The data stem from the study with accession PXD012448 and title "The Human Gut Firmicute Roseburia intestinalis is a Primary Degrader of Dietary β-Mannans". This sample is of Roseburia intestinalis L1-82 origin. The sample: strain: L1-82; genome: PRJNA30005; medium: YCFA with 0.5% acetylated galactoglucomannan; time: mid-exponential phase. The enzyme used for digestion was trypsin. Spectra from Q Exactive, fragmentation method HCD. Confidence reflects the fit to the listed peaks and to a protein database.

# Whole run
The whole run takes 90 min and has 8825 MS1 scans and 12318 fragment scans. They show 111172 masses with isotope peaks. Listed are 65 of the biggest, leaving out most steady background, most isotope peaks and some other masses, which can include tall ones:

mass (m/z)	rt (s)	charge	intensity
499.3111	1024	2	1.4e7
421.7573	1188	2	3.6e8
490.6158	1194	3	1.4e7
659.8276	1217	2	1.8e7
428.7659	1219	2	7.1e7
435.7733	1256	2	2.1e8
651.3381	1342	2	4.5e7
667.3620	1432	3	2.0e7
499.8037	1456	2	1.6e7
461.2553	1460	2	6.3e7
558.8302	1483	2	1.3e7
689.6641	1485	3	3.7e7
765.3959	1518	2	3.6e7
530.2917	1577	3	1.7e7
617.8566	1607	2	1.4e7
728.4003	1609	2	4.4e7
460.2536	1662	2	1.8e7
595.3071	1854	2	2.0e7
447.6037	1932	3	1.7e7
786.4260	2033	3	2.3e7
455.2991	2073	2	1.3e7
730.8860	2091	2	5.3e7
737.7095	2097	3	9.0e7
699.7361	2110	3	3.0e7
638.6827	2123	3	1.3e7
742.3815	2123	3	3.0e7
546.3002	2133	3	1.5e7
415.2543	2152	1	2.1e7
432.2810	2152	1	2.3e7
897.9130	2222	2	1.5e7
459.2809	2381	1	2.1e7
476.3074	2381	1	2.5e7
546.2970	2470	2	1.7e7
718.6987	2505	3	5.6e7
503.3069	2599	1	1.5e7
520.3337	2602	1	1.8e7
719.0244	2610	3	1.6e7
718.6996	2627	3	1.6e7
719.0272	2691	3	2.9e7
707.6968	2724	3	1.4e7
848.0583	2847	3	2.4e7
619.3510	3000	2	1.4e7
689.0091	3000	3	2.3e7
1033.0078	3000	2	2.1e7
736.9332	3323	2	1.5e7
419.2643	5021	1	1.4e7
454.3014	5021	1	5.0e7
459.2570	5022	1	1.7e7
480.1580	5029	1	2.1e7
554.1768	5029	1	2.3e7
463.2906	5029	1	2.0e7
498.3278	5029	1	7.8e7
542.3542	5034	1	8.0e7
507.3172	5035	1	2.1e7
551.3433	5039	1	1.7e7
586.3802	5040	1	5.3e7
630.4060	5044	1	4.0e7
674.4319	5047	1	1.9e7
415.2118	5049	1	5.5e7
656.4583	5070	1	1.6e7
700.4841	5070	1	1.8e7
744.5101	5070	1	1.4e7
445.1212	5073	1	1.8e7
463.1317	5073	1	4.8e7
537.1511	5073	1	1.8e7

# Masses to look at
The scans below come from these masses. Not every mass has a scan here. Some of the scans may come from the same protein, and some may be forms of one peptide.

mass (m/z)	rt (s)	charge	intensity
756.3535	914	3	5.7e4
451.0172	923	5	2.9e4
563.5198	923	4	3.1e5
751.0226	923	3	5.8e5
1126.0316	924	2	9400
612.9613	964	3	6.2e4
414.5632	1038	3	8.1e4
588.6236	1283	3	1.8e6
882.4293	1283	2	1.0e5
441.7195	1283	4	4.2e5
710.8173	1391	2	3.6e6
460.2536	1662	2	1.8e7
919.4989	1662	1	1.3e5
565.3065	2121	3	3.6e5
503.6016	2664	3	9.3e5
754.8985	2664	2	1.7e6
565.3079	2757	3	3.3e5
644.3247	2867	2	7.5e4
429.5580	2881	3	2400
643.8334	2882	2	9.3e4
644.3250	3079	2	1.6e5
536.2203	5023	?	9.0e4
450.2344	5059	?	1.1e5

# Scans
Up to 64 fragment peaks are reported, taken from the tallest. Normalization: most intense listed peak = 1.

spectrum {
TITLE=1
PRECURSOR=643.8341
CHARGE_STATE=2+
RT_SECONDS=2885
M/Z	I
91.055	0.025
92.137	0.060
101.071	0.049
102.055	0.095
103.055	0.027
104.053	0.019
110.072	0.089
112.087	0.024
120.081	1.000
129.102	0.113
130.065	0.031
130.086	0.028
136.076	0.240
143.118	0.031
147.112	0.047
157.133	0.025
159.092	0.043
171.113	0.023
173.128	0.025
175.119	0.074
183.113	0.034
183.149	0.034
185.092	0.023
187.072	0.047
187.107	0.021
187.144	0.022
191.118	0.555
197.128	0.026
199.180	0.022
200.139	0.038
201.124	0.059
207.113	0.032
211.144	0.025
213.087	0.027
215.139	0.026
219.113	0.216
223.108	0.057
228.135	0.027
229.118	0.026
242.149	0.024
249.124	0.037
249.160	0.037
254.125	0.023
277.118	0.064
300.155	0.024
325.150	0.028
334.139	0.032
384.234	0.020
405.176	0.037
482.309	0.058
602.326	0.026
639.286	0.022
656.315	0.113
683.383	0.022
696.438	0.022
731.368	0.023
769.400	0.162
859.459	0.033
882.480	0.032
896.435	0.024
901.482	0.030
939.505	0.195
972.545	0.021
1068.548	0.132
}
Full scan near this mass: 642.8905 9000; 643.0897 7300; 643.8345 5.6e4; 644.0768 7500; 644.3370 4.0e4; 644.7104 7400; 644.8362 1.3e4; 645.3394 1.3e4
Identified fragments:
120.08 F immonium
191.12 a2
136.08 Y immonium
219.11 b2
939.51 y8
769.40 y6
1068.55 y9
656.32 y5
102.06 E immonium
277.12 internal FE
223.11 y2
187.07 internal EG
200.14 internal LN-CO
249.12 internal FE-CO
405.18 b4
882.48 y7
334.14 internal FEG
143.12 internal GL-CO
901.48 b8
228.14 internal LN
112.09 R-NH3 immonium
300.16 internal EGL
171.11 internal GL
639.29 y5-NH3
384.23 internal LNR
Match: AFEGLLNRYFG
Chance of being right: 99%
Close rivals: nothing close

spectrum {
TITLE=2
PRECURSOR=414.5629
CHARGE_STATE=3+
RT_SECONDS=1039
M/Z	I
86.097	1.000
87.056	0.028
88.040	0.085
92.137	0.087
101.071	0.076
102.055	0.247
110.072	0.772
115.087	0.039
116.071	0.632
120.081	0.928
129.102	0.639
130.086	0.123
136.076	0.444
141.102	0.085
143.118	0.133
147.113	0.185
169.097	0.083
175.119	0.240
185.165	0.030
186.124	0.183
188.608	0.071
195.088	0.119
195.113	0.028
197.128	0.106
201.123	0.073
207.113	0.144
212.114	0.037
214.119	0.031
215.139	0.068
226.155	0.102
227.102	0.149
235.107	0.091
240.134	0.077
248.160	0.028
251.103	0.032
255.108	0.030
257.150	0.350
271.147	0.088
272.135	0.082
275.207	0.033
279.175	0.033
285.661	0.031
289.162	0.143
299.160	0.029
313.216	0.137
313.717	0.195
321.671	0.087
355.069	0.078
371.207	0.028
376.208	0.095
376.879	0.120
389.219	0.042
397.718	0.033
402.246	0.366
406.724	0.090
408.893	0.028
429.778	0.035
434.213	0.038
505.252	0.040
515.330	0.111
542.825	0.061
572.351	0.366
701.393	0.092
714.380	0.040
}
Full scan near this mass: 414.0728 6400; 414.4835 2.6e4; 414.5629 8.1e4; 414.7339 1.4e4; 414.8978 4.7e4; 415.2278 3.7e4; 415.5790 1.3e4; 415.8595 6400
Identified fragments:
86.10 L/I immonium
120.08 F immonium
110.07 H immonium
402.25 y3
572.35 y5
102.06 E immonium
175.12 y1
186.12 internal GK
289.16 y2
195.09 b2
515.33 y4
376.21 b4-H2O
701.39 y6
271.15 b5 2+
272.14 y2-NH3
188.61 b4-H2O 2+
87.06 N immonium
Match: HGKAFEGLLNR
Chance of being right: 99%
Close rivals: nothing close

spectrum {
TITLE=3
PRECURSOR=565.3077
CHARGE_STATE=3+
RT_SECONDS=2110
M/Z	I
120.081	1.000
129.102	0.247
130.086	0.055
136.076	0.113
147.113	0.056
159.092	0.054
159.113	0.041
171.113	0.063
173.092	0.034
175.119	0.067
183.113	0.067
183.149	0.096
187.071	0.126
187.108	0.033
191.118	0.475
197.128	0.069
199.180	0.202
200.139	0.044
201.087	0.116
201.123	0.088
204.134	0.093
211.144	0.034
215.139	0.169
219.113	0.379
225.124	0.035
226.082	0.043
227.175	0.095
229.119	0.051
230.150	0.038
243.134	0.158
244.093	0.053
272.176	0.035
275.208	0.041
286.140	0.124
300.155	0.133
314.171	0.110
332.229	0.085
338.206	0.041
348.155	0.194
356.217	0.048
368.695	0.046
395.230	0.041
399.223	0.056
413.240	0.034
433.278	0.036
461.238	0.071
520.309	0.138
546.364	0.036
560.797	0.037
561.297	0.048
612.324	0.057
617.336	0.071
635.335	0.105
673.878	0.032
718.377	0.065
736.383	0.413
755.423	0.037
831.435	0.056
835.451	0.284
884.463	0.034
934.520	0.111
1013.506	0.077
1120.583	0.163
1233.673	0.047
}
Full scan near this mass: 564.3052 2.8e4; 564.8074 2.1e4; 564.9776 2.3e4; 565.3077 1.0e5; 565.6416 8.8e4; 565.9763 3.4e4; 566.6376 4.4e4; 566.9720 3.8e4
Identified fragments:
120.08 F immonium
191.12 a2
736.38 y6
219.11 b2
835.45 y7
129.10 y1-H2O
199.18 internal LL-CO
348.16 b3
215.14 internal EL-CO
1120.58 y10
243.13 internal EL
520.31 y4
300.16 internal LGE
187.07 internal GE
286.14 internal GEV
201.09 internal AE
934.52 y8
314.17 internal AEL
635.34 y5
227.18 internal LL
201.12 internal VT
332.23 y2
461.24 b4
617.34 y11 2+
183.11 internal VT-H2O
718.38 y6-H2O
171.11 internal LG
399.22 internal LGEV
147.11 y1
130.09 y1-NH3
229.12 internal EV
356.22 internal ELL
561.30 y10 2+ isotope
1233.67 y11
368.70 y6 2+
338.21 internal ELL-H2O
560.80 y10 2+
433.28 y3
225.12 internal EL-H2O
413.24 internal ELLG
173.09 internal AE-CO
673.88 y12 2+
Match: FAELLGEVVTDSTK[Carbamidomethyl]K
Chance of being right: 70%
Close rivals: nothing close

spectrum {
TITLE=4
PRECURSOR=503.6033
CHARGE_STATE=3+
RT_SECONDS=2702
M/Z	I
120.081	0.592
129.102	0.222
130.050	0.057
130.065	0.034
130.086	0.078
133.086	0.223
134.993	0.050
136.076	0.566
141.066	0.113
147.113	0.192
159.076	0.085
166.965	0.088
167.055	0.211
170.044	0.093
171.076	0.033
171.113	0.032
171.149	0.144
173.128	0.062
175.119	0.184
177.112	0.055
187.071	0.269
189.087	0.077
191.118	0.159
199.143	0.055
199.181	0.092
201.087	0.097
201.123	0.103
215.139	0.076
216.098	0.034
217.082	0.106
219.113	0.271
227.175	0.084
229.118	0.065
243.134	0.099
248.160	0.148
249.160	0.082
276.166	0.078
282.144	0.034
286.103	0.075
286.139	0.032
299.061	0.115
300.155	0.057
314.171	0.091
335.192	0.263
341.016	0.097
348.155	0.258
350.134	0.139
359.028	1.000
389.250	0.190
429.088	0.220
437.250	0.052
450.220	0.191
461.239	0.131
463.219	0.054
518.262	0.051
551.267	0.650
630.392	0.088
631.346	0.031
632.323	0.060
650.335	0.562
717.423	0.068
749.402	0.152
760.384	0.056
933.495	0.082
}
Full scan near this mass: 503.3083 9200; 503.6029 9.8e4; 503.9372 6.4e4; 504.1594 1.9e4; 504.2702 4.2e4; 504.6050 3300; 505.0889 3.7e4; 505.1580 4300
Identified fragments:
551.27 y5
120.08 F immonium
650.34 y6
219.11 b2
335.19 y3
348.16 b3
129.10 y1-H2O
147.11 y1
450.22 y4
191.12 a2
749.40 y7
248.16 y2
461.24 b4
314.17 internal AEL
130.09 y1-NH3
632.32 y6-H2O
300.16 internal LGE
760.38 b7
282.14 internal LGE-H2O
286.14 internal GEV
631.35 b6
Match: FAELLGEVVTDSTK
Chance of being right: 99%
Close rivals: nothing close

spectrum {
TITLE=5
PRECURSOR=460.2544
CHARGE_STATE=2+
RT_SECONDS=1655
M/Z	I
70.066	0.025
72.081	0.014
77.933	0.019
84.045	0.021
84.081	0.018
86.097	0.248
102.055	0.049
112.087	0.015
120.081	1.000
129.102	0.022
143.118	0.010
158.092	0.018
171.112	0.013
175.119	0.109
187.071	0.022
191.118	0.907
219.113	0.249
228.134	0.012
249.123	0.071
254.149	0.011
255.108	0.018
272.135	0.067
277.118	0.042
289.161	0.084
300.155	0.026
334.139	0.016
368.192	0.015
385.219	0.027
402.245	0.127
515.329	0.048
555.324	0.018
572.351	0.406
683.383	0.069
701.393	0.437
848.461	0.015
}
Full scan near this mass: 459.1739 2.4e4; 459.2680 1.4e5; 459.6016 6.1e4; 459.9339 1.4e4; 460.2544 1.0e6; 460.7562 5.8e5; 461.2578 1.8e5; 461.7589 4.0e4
Against scan 2, the neutral mass is about 322.17 Da lighter. The peaks in common include scan 2's y1, y2, y3, y4, y5 and y6.
Identified fragments:
120.08 F immonium
191.12 a2
701.39 y6
572.35 y5
219.11 b2
86.10 L/I immonium
402.25 y3
175.12 y1
289.16 y2
249.12 internal FE-CO
683.38 y6-H2O
272.14 y2-NH3
102.06 E immonium
515.33 y4
277.12 internal FE
385.22 y3-NH3
300.16 internal EGL
187.07 internal EG
84.05 E-H2O immonium
555.32 y5-NH3
158.09 y1-NH3
334.14 internal FEG
848.46 y7
112.09 R-NH3 immonium
171.11 internal GL
228.13 internal LN
143.12 internal GL-CO
Match: AFEGLLNR
Chance of being right: 99%
Close rivals: nothing close

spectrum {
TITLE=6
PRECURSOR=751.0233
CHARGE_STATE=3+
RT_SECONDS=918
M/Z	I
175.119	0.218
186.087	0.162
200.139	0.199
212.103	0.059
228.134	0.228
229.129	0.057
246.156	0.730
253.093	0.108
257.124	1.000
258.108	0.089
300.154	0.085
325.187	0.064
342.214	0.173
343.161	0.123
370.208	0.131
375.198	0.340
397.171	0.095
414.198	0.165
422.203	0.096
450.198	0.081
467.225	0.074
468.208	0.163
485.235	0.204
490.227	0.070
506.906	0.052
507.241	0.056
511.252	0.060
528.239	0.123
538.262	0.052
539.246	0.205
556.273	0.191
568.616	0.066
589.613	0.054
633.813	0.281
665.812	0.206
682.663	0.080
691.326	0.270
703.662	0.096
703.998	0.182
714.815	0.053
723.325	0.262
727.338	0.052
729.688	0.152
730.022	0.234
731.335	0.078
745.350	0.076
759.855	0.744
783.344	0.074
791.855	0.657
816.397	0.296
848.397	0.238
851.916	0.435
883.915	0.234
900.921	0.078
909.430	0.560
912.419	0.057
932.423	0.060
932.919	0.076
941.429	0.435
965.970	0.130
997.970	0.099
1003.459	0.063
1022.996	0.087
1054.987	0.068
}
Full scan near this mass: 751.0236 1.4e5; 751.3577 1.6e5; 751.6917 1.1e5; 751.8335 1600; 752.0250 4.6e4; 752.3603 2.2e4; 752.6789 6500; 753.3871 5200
Identified fragments:
257.12 b3
759.86 y13-CH4SO 2+
246.16 y2
791.86 y13 2+
909.43 y16-CH4SO 2+
941.43 y16 2+
851.92 y15-CH4SO 2+
375.20 y3
816.40 y14-CH4SO 2+
633.81 y11-CH4SO 2+
691.33 y12-CH4SO 2+
723.33 y12 2+
848.40 y14 2+
883.92 y15 2+
730.02 precursor-CH4SO 3+ isotope
228.13 internal NL
175.12 y1
665.81 y11 2+
539.25 b6-NH3
485.24 b5
200.14 internal NL-CO
556.27 b6
704.00 y18 3+ isotope
342.21 a4
414.20 internal ANLD
468.21 b5-NH3
186.09 internal AN
729.69 precursor-CH4SO 3+
370.21 b4
965.97 y17-CH4SO 2+
343.16 internal NLD
253.09 internal HD
997.97 y17 2+
703.66 y18 3+
1023.00 y18-CH4SO 2+
300.15 internal LDA
932.92 y16-NH3 2+
745.35 precursor-NH3 3+
467.23 b5-H2O
783.34 y13-NH3 2+
490.23 y4
1054.99 y18 2+
1003.46 b18 2+
932.42 y16-H2O 2+
229.13 a3
714.82 y12-NH3 2+
538.26 b6-H2O
727.34 y19 3+
Match: AANLDAIHDTVHEM[Oxidation]ARDEAR
Chance of being right: 99%
Close rivals: nothing close

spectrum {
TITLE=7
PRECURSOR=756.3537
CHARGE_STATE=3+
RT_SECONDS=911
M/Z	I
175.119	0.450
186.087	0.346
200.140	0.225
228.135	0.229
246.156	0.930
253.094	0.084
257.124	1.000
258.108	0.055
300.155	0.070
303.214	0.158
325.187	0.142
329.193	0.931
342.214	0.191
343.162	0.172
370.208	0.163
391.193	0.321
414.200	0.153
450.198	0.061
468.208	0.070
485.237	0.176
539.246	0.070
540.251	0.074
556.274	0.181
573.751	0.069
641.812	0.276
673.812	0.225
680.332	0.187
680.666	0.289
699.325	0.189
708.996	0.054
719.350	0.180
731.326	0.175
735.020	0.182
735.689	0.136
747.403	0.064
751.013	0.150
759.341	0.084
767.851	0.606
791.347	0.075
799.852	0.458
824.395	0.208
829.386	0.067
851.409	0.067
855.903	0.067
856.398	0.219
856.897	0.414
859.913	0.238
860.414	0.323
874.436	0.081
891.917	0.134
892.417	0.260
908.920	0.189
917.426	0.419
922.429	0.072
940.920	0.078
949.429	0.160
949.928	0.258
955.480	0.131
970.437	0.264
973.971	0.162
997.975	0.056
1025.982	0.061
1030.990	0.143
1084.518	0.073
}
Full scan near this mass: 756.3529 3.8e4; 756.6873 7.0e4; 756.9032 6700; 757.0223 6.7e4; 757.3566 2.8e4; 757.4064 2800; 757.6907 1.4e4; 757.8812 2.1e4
Relative to scan 6, the neutral mass is about 15.99 Da heavier. The peaks in common include scan 6's b3, b4, b5, b6, y1 and y2. Shifted by that mass, divided by the ion's charge: scan 6's y11 2+ to 673.81, y12 2+ to 731.33, y13 2+ to 799.85, y14 2+ to 856.40, y15 2+ to 891.92.
Identified fragments:
257.12 b3
246.16 y2
799.85 y13 2+
175.12 y1
856.90 y14 2+ isotope
892.42 y15 2+ isotope
949.93 y16 2+ isotope
673.81 y11 2+
856.40 y14 2+
342.21 a4
556.27 b6
485.24 b5
731.33 y12 2+
343.16 internal NLD
370.21 b4
949.43 y16 2+
414.20 internal ANLD
891.92 y15 2+
940.92 y16-NH3 2+
791.35 y13-NH3 2+
539.25 b6-NH3
300.16 internal LDA
468.21 b5-NH3
573.75 y9 2+
709.00 y18 3+
Match: AANLDAIHDTVHEM[Dioxidation]ARDEAR
Chance of being right: 80%
Close rivals: nothing close

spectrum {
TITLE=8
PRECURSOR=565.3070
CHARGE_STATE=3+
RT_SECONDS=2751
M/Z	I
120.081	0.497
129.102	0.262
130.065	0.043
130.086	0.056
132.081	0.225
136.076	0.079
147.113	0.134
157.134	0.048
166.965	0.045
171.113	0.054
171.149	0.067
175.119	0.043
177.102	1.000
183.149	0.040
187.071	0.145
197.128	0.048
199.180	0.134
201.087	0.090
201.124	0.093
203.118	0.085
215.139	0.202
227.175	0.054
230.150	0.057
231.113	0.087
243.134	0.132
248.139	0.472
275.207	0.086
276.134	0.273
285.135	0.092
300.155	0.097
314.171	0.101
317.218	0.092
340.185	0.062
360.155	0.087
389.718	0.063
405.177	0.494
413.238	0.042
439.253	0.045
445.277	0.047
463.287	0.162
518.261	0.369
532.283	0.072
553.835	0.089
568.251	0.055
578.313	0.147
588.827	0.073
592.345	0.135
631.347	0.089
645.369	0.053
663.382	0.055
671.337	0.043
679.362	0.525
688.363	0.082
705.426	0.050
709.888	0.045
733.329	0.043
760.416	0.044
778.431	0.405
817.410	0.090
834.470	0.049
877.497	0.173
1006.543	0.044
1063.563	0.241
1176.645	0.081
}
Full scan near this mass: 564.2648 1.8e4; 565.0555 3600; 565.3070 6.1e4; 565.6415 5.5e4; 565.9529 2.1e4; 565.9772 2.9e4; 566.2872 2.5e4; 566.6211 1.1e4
Identified fragments:
177.10 a1
679.36 y6
120.08 F immonium
405.18 b3
248.14 a2
778.43 y7
518.26 b4
276.13 b2
129.10 y1-H2O
1063.56 y10
215.14 internal EL-CO
877.50 y8
463.29 y4
578.31 y5
187.07 internal GE
147.11 y1
199.18 internal LL-CO
243.13 internal EL
314.17 internal AEL
300.16 internal LGE
201.12 internal VT
201.09 internal AE
817.41 b7
631.35 b5
275.21 y2
688.36 b6
1176.65 y11
588.83 y11 2+
532.28 y10 2+
389.72 y7 2+
340.19 y6 2+
230.15 internal TK
130.09 y1-NH3
171.11 internal LG
227.18 internal LL
645.37 y12 2+
445.28 y4-H2O
709.89 y13 2+
439.25 y8 2+
1006.54 y9
760.42 y7-H2O
413.24 internal ELLG
Match: [Carbamidomethyl]-FAELLGEVVTDSTKK
Chance of being right: 70%
Close rivals: nothing close

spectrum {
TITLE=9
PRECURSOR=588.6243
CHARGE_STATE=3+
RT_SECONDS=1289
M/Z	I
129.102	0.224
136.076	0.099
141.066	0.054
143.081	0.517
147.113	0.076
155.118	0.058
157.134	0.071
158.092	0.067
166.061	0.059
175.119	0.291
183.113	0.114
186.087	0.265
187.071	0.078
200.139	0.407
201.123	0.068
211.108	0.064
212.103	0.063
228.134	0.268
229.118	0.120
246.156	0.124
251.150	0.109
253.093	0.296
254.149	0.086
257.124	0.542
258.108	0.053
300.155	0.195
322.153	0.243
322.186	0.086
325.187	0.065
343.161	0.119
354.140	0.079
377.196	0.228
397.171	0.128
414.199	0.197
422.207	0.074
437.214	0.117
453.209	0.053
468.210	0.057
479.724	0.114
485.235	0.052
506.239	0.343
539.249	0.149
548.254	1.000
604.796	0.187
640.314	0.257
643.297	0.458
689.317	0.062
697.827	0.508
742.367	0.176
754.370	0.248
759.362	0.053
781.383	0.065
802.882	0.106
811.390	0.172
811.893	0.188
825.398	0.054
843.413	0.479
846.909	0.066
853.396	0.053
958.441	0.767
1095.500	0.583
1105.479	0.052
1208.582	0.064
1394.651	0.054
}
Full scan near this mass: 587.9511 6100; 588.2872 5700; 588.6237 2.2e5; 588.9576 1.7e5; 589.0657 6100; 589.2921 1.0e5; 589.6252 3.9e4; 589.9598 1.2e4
Against scan 6, the neutral mass is about 487.20 Da lighter. The peaks in common include that scan's b3, b5, y1 and y2. Moved by the same mass, divided by the ion's charge: scan 6's y11 2+ to 422.21 (y7 2+ here), y12 2+ to 479.72 (y8 2+ here), y13 2+ to 548.25 (y9 2+ here), y14 2+ to 604.80 (y10 2+ here), y15 2+ to 640.31 (y11 2+ here).
Identified fragments:
548.25 y9 2+
958.44 y8
1095.50 y9
257.12 b3
143.08 b2
697.83 y12 2+
843.41 y7
643.30 y5
200.14 internal NL-CO
506.24 y4
253.09 internal HD
175.12 y1
228.13 internal NL
186.09 internal AN
640.31 y11 2+
754.37 y13 2+
322.15 y5 2+
377.20 y3
414.20 internal ANLD
300.16 internal LDA
811.89 y14 2+ isotope
604.80 y10 2+
742.37 y6
811.39 y14 2+
539.25 b6-NH3
246.16 y2
229.12 internal LD
343.16 internal NLD
437.21 internal DAIH
183.11 internal TV-H2O
479.72 y8 2+
251.15 internal IH
802.88 y14-NH3 2+
322.19 internal AIH
354.14 internal HDT
187.07 internal DA
422.21 y7 2+
201.12 internal TV
158.09 y1-NH3
846.91 y15 2+
1208.58 y10
689.32 y12-NH3 2+
468.21 b5-NH3
1394.65 y12
825.40 y7-H2O
453.21 internal HDTV
485.24 b5
Match: AANLDAIHDTVHEMAR
Chance of being right: 99%
Close rivals: nothing close

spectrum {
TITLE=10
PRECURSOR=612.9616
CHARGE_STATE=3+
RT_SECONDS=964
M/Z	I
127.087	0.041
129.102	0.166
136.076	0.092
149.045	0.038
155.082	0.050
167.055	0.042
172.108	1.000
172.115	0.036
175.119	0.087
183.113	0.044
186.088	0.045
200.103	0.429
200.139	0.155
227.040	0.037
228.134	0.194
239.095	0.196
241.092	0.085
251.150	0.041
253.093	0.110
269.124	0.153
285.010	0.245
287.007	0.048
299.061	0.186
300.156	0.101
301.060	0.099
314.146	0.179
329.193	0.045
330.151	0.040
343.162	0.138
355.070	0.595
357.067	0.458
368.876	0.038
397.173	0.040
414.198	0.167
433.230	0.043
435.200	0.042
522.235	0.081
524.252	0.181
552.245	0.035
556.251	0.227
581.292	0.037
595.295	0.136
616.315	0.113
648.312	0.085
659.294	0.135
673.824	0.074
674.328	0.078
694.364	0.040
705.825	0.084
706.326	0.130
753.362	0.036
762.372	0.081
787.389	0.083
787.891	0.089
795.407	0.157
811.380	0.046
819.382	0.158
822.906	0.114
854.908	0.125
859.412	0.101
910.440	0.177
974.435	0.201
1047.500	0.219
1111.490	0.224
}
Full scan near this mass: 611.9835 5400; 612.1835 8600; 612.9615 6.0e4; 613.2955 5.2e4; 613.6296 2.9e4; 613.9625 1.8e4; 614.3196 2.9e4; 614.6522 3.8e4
Identified fragments:
172.11 a2
200.10 b2
556.25 y9 2+
1111.49 y9
1047.50 y9-CH4SO
974.44 y8
228.13 internal NL
524.25 b5-H2O
314.15 b3
910.44 y8-CH4SO
414.20 internal ANLD
819.38 y14 2+
795.41 y7-CH4SO
200.14 internal NL-CO
343.16 internal NLD
595.30 y5-CH4SO
659.29 y5
706.33 y12 2+ isotope
854.91 y15 2+
822.91 y15-CH4SO 2+
616.32 y11-CH4SO 2+
253.09 internal HD
300.16 internal LDA
859.41 y7
787.89 y14-CH4SO 2+ isotope
175.12 y1
648.31 y11 2+
705.83 y12 2+
787.39 y14-CH4SO 2+
762.37 y13 2+
522.24 y4
674.33 y12-CH4SO 2+ isotope
673.82 y12-CH4SO 2+
186.09 internal AN
329.19 y3-CH4SO
251.15 internal IH
694.36 y6-CH4SO
330.15 y5 2+
753.36 y13-H2O 2+
Match: [Carbamidomethyl]-AANLDAIHDTVHEM[Oxidation]AR
Chance of being right: 80%
Close rivals: nothing close

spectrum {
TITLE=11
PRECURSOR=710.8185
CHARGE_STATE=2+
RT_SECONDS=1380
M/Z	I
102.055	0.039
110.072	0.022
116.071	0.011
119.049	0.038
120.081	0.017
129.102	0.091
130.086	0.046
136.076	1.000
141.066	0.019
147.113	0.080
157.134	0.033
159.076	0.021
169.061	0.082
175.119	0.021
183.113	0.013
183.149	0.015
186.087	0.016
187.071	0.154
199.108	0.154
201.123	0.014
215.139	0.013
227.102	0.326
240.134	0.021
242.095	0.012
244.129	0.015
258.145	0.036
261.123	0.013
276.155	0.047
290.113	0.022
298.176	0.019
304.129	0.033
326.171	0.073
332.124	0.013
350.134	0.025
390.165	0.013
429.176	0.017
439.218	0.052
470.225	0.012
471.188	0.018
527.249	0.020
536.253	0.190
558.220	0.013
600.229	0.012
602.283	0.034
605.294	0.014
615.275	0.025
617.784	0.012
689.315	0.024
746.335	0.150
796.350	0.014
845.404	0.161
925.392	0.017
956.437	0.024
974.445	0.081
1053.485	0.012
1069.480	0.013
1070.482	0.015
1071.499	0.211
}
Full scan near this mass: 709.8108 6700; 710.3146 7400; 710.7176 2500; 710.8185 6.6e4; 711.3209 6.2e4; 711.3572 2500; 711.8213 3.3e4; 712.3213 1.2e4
Identified fragments:
136.08 Y immonium
227.10 internal PE
1071.50 y9
536.25 y9 2+
845.40 y7
199.11 internal PE-CO
187.07 b2
746.34 y6
129.10 y1-H2O
169.06 b2-H2O
974.45 y8
147.11 y1
326.17 internal PEV
439.22 y3
276.16 y2
130.09 y1-NH3
102.06 a1
258.15 y2-H2O
602.28 y4
350.13 b3
956.44 y8-H2O
689.32 y5
159.08 a2
527.25 y9-H2O 2+
471.19 internal GSYY
429.18 b4-H2O
244.13 internal VGS
390.17 internal YPE
332.12 b3-H2O
558.22 b5-H2O
261.12 internal YP
617.78 y10 2+
470.23 internal PEVGS
1053.49 y9-H2O
Match: EGYPEVGSYYEK
Chance of being right: 99%
Close rivals: nothing close

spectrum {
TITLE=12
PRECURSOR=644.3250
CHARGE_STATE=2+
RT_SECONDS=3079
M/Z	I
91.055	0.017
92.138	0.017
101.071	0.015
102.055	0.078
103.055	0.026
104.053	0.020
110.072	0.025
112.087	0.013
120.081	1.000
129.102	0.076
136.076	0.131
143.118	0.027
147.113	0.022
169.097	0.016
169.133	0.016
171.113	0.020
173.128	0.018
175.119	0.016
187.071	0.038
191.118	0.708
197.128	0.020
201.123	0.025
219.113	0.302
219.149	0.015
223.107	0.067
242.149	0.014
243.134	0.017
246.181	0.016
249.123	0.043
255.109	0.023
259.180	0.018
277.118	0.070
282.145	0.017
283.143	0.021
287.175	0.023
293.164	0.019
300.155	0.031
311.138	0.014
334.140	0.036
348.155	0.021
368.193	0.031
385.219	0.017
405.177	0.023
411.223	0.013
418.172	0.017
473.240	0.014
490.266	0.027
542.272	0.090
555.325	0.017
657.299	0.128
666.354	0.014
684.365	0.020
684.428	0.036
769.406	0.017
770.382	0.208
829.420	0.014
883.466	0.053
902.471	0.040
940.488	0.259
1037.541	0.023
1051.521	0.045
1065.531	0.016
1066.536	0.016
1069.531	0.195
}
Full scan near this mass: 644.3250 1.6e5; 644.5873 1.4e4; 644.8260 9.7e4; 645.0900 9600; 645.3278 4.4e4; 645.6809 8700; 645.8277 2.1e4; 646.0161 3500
Relative to scan 1, this peptide measures about 0.98 Da heavier. Recurring here: scan 1's b2, b4 and y2. Shifted by that mass: that scan's b8 to 902.47, y5 to 657.30, y6 to 770.38, y7 to 883.47, y8 to 940.49.
Identified fragments:
120.08 F immonium
191.12 a2
219.11 b2
940.49 y8
770.38 y6
1069.53 y9
136.08 Y immonium
657.30 y5
542.27 y4
102.06 E immonium
277.12 internal FE
223.11 y2
883.47 y7
1051.52 y9-H2O
249.12 internal FE-CO
902.47 b8
187.07 internal EG
334.14 internal FEG
300.16 internal EGL
143.12 internal GL-CO
405.18 b4
1037.54 a9
283.14 internal YF-CO
348.16 b3
171.11 internal GL
385.22 internal LN[Deamidated]R
282.15 internal EGL-H2O
1066.54 b9 isotope
1065.53 b9
311.14 internal YF
112.09 R-NH3 immonium
Match: AFEGLLN[Deamidated]RYFG
Chance of being right: 99%
Close rivals: nothing close

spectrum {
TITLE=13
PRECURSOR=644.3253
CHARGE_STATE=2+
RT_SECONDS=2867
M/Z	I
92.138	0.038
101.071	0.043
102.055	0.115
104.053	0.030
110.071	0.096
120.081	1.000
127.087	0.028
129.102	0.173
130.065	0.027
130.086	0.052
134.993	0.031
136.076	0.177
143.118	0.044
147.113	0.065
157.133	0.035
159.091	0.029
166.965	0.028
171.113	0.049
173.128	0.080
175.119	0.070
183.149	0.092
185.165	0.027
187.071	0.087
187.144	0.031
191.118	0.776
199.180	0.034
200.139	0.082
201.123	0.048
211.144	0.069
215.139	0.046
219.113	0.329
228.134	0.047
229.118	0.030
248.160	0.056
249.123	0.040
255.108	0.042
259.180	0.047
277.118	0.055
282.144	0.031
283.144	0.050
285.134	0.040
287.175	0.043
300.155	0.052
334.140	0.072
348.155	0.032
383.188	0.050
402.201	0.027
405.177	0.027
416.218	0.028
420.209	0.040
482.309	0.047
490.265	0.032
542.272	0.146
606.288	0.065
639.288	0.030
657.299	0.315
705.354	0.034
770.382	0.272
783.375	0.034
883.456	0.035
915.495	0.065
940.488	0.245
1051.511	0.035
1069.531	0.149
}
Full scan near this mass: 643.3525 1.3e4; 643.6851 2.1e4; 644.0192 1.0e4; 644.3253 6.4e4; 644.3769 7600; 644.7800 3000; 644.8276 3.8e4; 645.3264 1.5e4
The same precursor as scan 12, but 4 min earlier. The peaks in common include scan 12's b2, b3, b4, y4, y5, y6, y8 and y9.
Identified fragments:
120.08 F immonium
191.12 a2
219.11 b2
657.30 y5
770.38 y6
940.49 y8
136.08 Y immonium
1069.53 y9
542.27 y4
102.06 E immonium
187.07 internal EG
334.14 internal FEG
277.12 internal FE
300.16 internal EGL
171.11 internal GL
201.12 internal LN[Deamidated]-CO
143.12 internal GL-CO
249.12 internal FE-CO
1051.51 y9-H2O
348.16 b3
282.14 internal EGL-H2O
229.12 internal LN[Deamidated]
405.18 b4
Match: AFEGLLN[Deamidated]RYFG
Chance of being right: 99%
Close rivals: nothing close

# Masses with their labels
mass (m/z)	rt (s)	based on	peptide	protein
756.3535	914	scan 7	AANLDAIHDTVHEM[Dioxidation]ARDEAR (uncertain)	rbr3A, if the peptide is right
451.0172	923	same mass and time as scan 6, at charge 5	AANLDAIHDTVHEM[Oxidation]ARDEAR	rbr3A
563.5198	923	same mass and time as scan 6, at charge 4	AANLDAIHDTVHEM[Oxidation]ARDEAR	rbr3A
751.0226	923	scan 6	AANLDAIHDTVHEM[Oxidation]ARDEAR	rbr3A
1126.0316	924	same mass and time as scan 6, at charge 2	AANLDAIHDTVHEM[Oxidation]ARDEAR	rbr3A
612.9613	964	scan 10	[Carbamidomethyl]-AANLDAIHDTVHEM[Oxidation]AR (uncertain)	rbr3A, if the peptide is right
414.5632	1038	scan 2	HGKAFEGLLNR	rbr3A
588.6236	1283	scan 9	AANLDAIHDTVHEMAR	rbr3A
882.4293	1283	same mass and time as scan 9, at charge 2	AANLDAIHDTVHEMAR	rbr3A
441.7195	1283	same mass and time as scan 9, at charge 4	AANLDAIHDTVHEMAR	rbr3A
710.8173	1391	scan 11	EGYPEVGSYYEK	rbr3A
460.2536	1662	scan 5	AFEGLLNR	rbr3A
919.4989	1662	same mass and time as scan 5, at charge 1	AFEGLLNR	rbr3A
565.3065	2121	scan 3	FAELLGEVVTDSTK[Carbamidomethyl]K (uncertain)	rbr3A, if the peptide is right
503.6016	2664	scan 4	FAELLGEVVTDSTK	rbr3A
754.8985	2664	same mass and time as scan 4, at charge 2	FAELLGEVVTDSTK	rbr3A
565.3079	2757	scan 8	[Carbamidomethyl]-FAELLGEVVTDSTKK (uncertain)	rbr3A, if the peptide is right
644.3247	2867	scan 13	AFEGLLN[Deamidated]RYFG	rbr3A
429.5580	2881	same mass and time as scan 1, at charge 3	AFEGLLNRYFG	rbr3A
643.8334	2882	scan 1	AFEGLLNRYFG	rbr3A
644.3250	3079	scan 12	AFEGLLN[Deamidated]RYFG	rbr3A
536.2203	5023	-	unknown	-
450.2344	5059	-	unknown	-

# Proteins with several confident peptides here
- Scans 1, 2, 4, 5, 6, 9, 11, 12 and 13: 7 peptides of Reverse rubrerythrin-1 (rbr3A, C7GAM0). These scans cover residues 85-96, 108-121 and 147-180 of its 180 residues. Scans 3, 7, 8 and 10 may belong here too.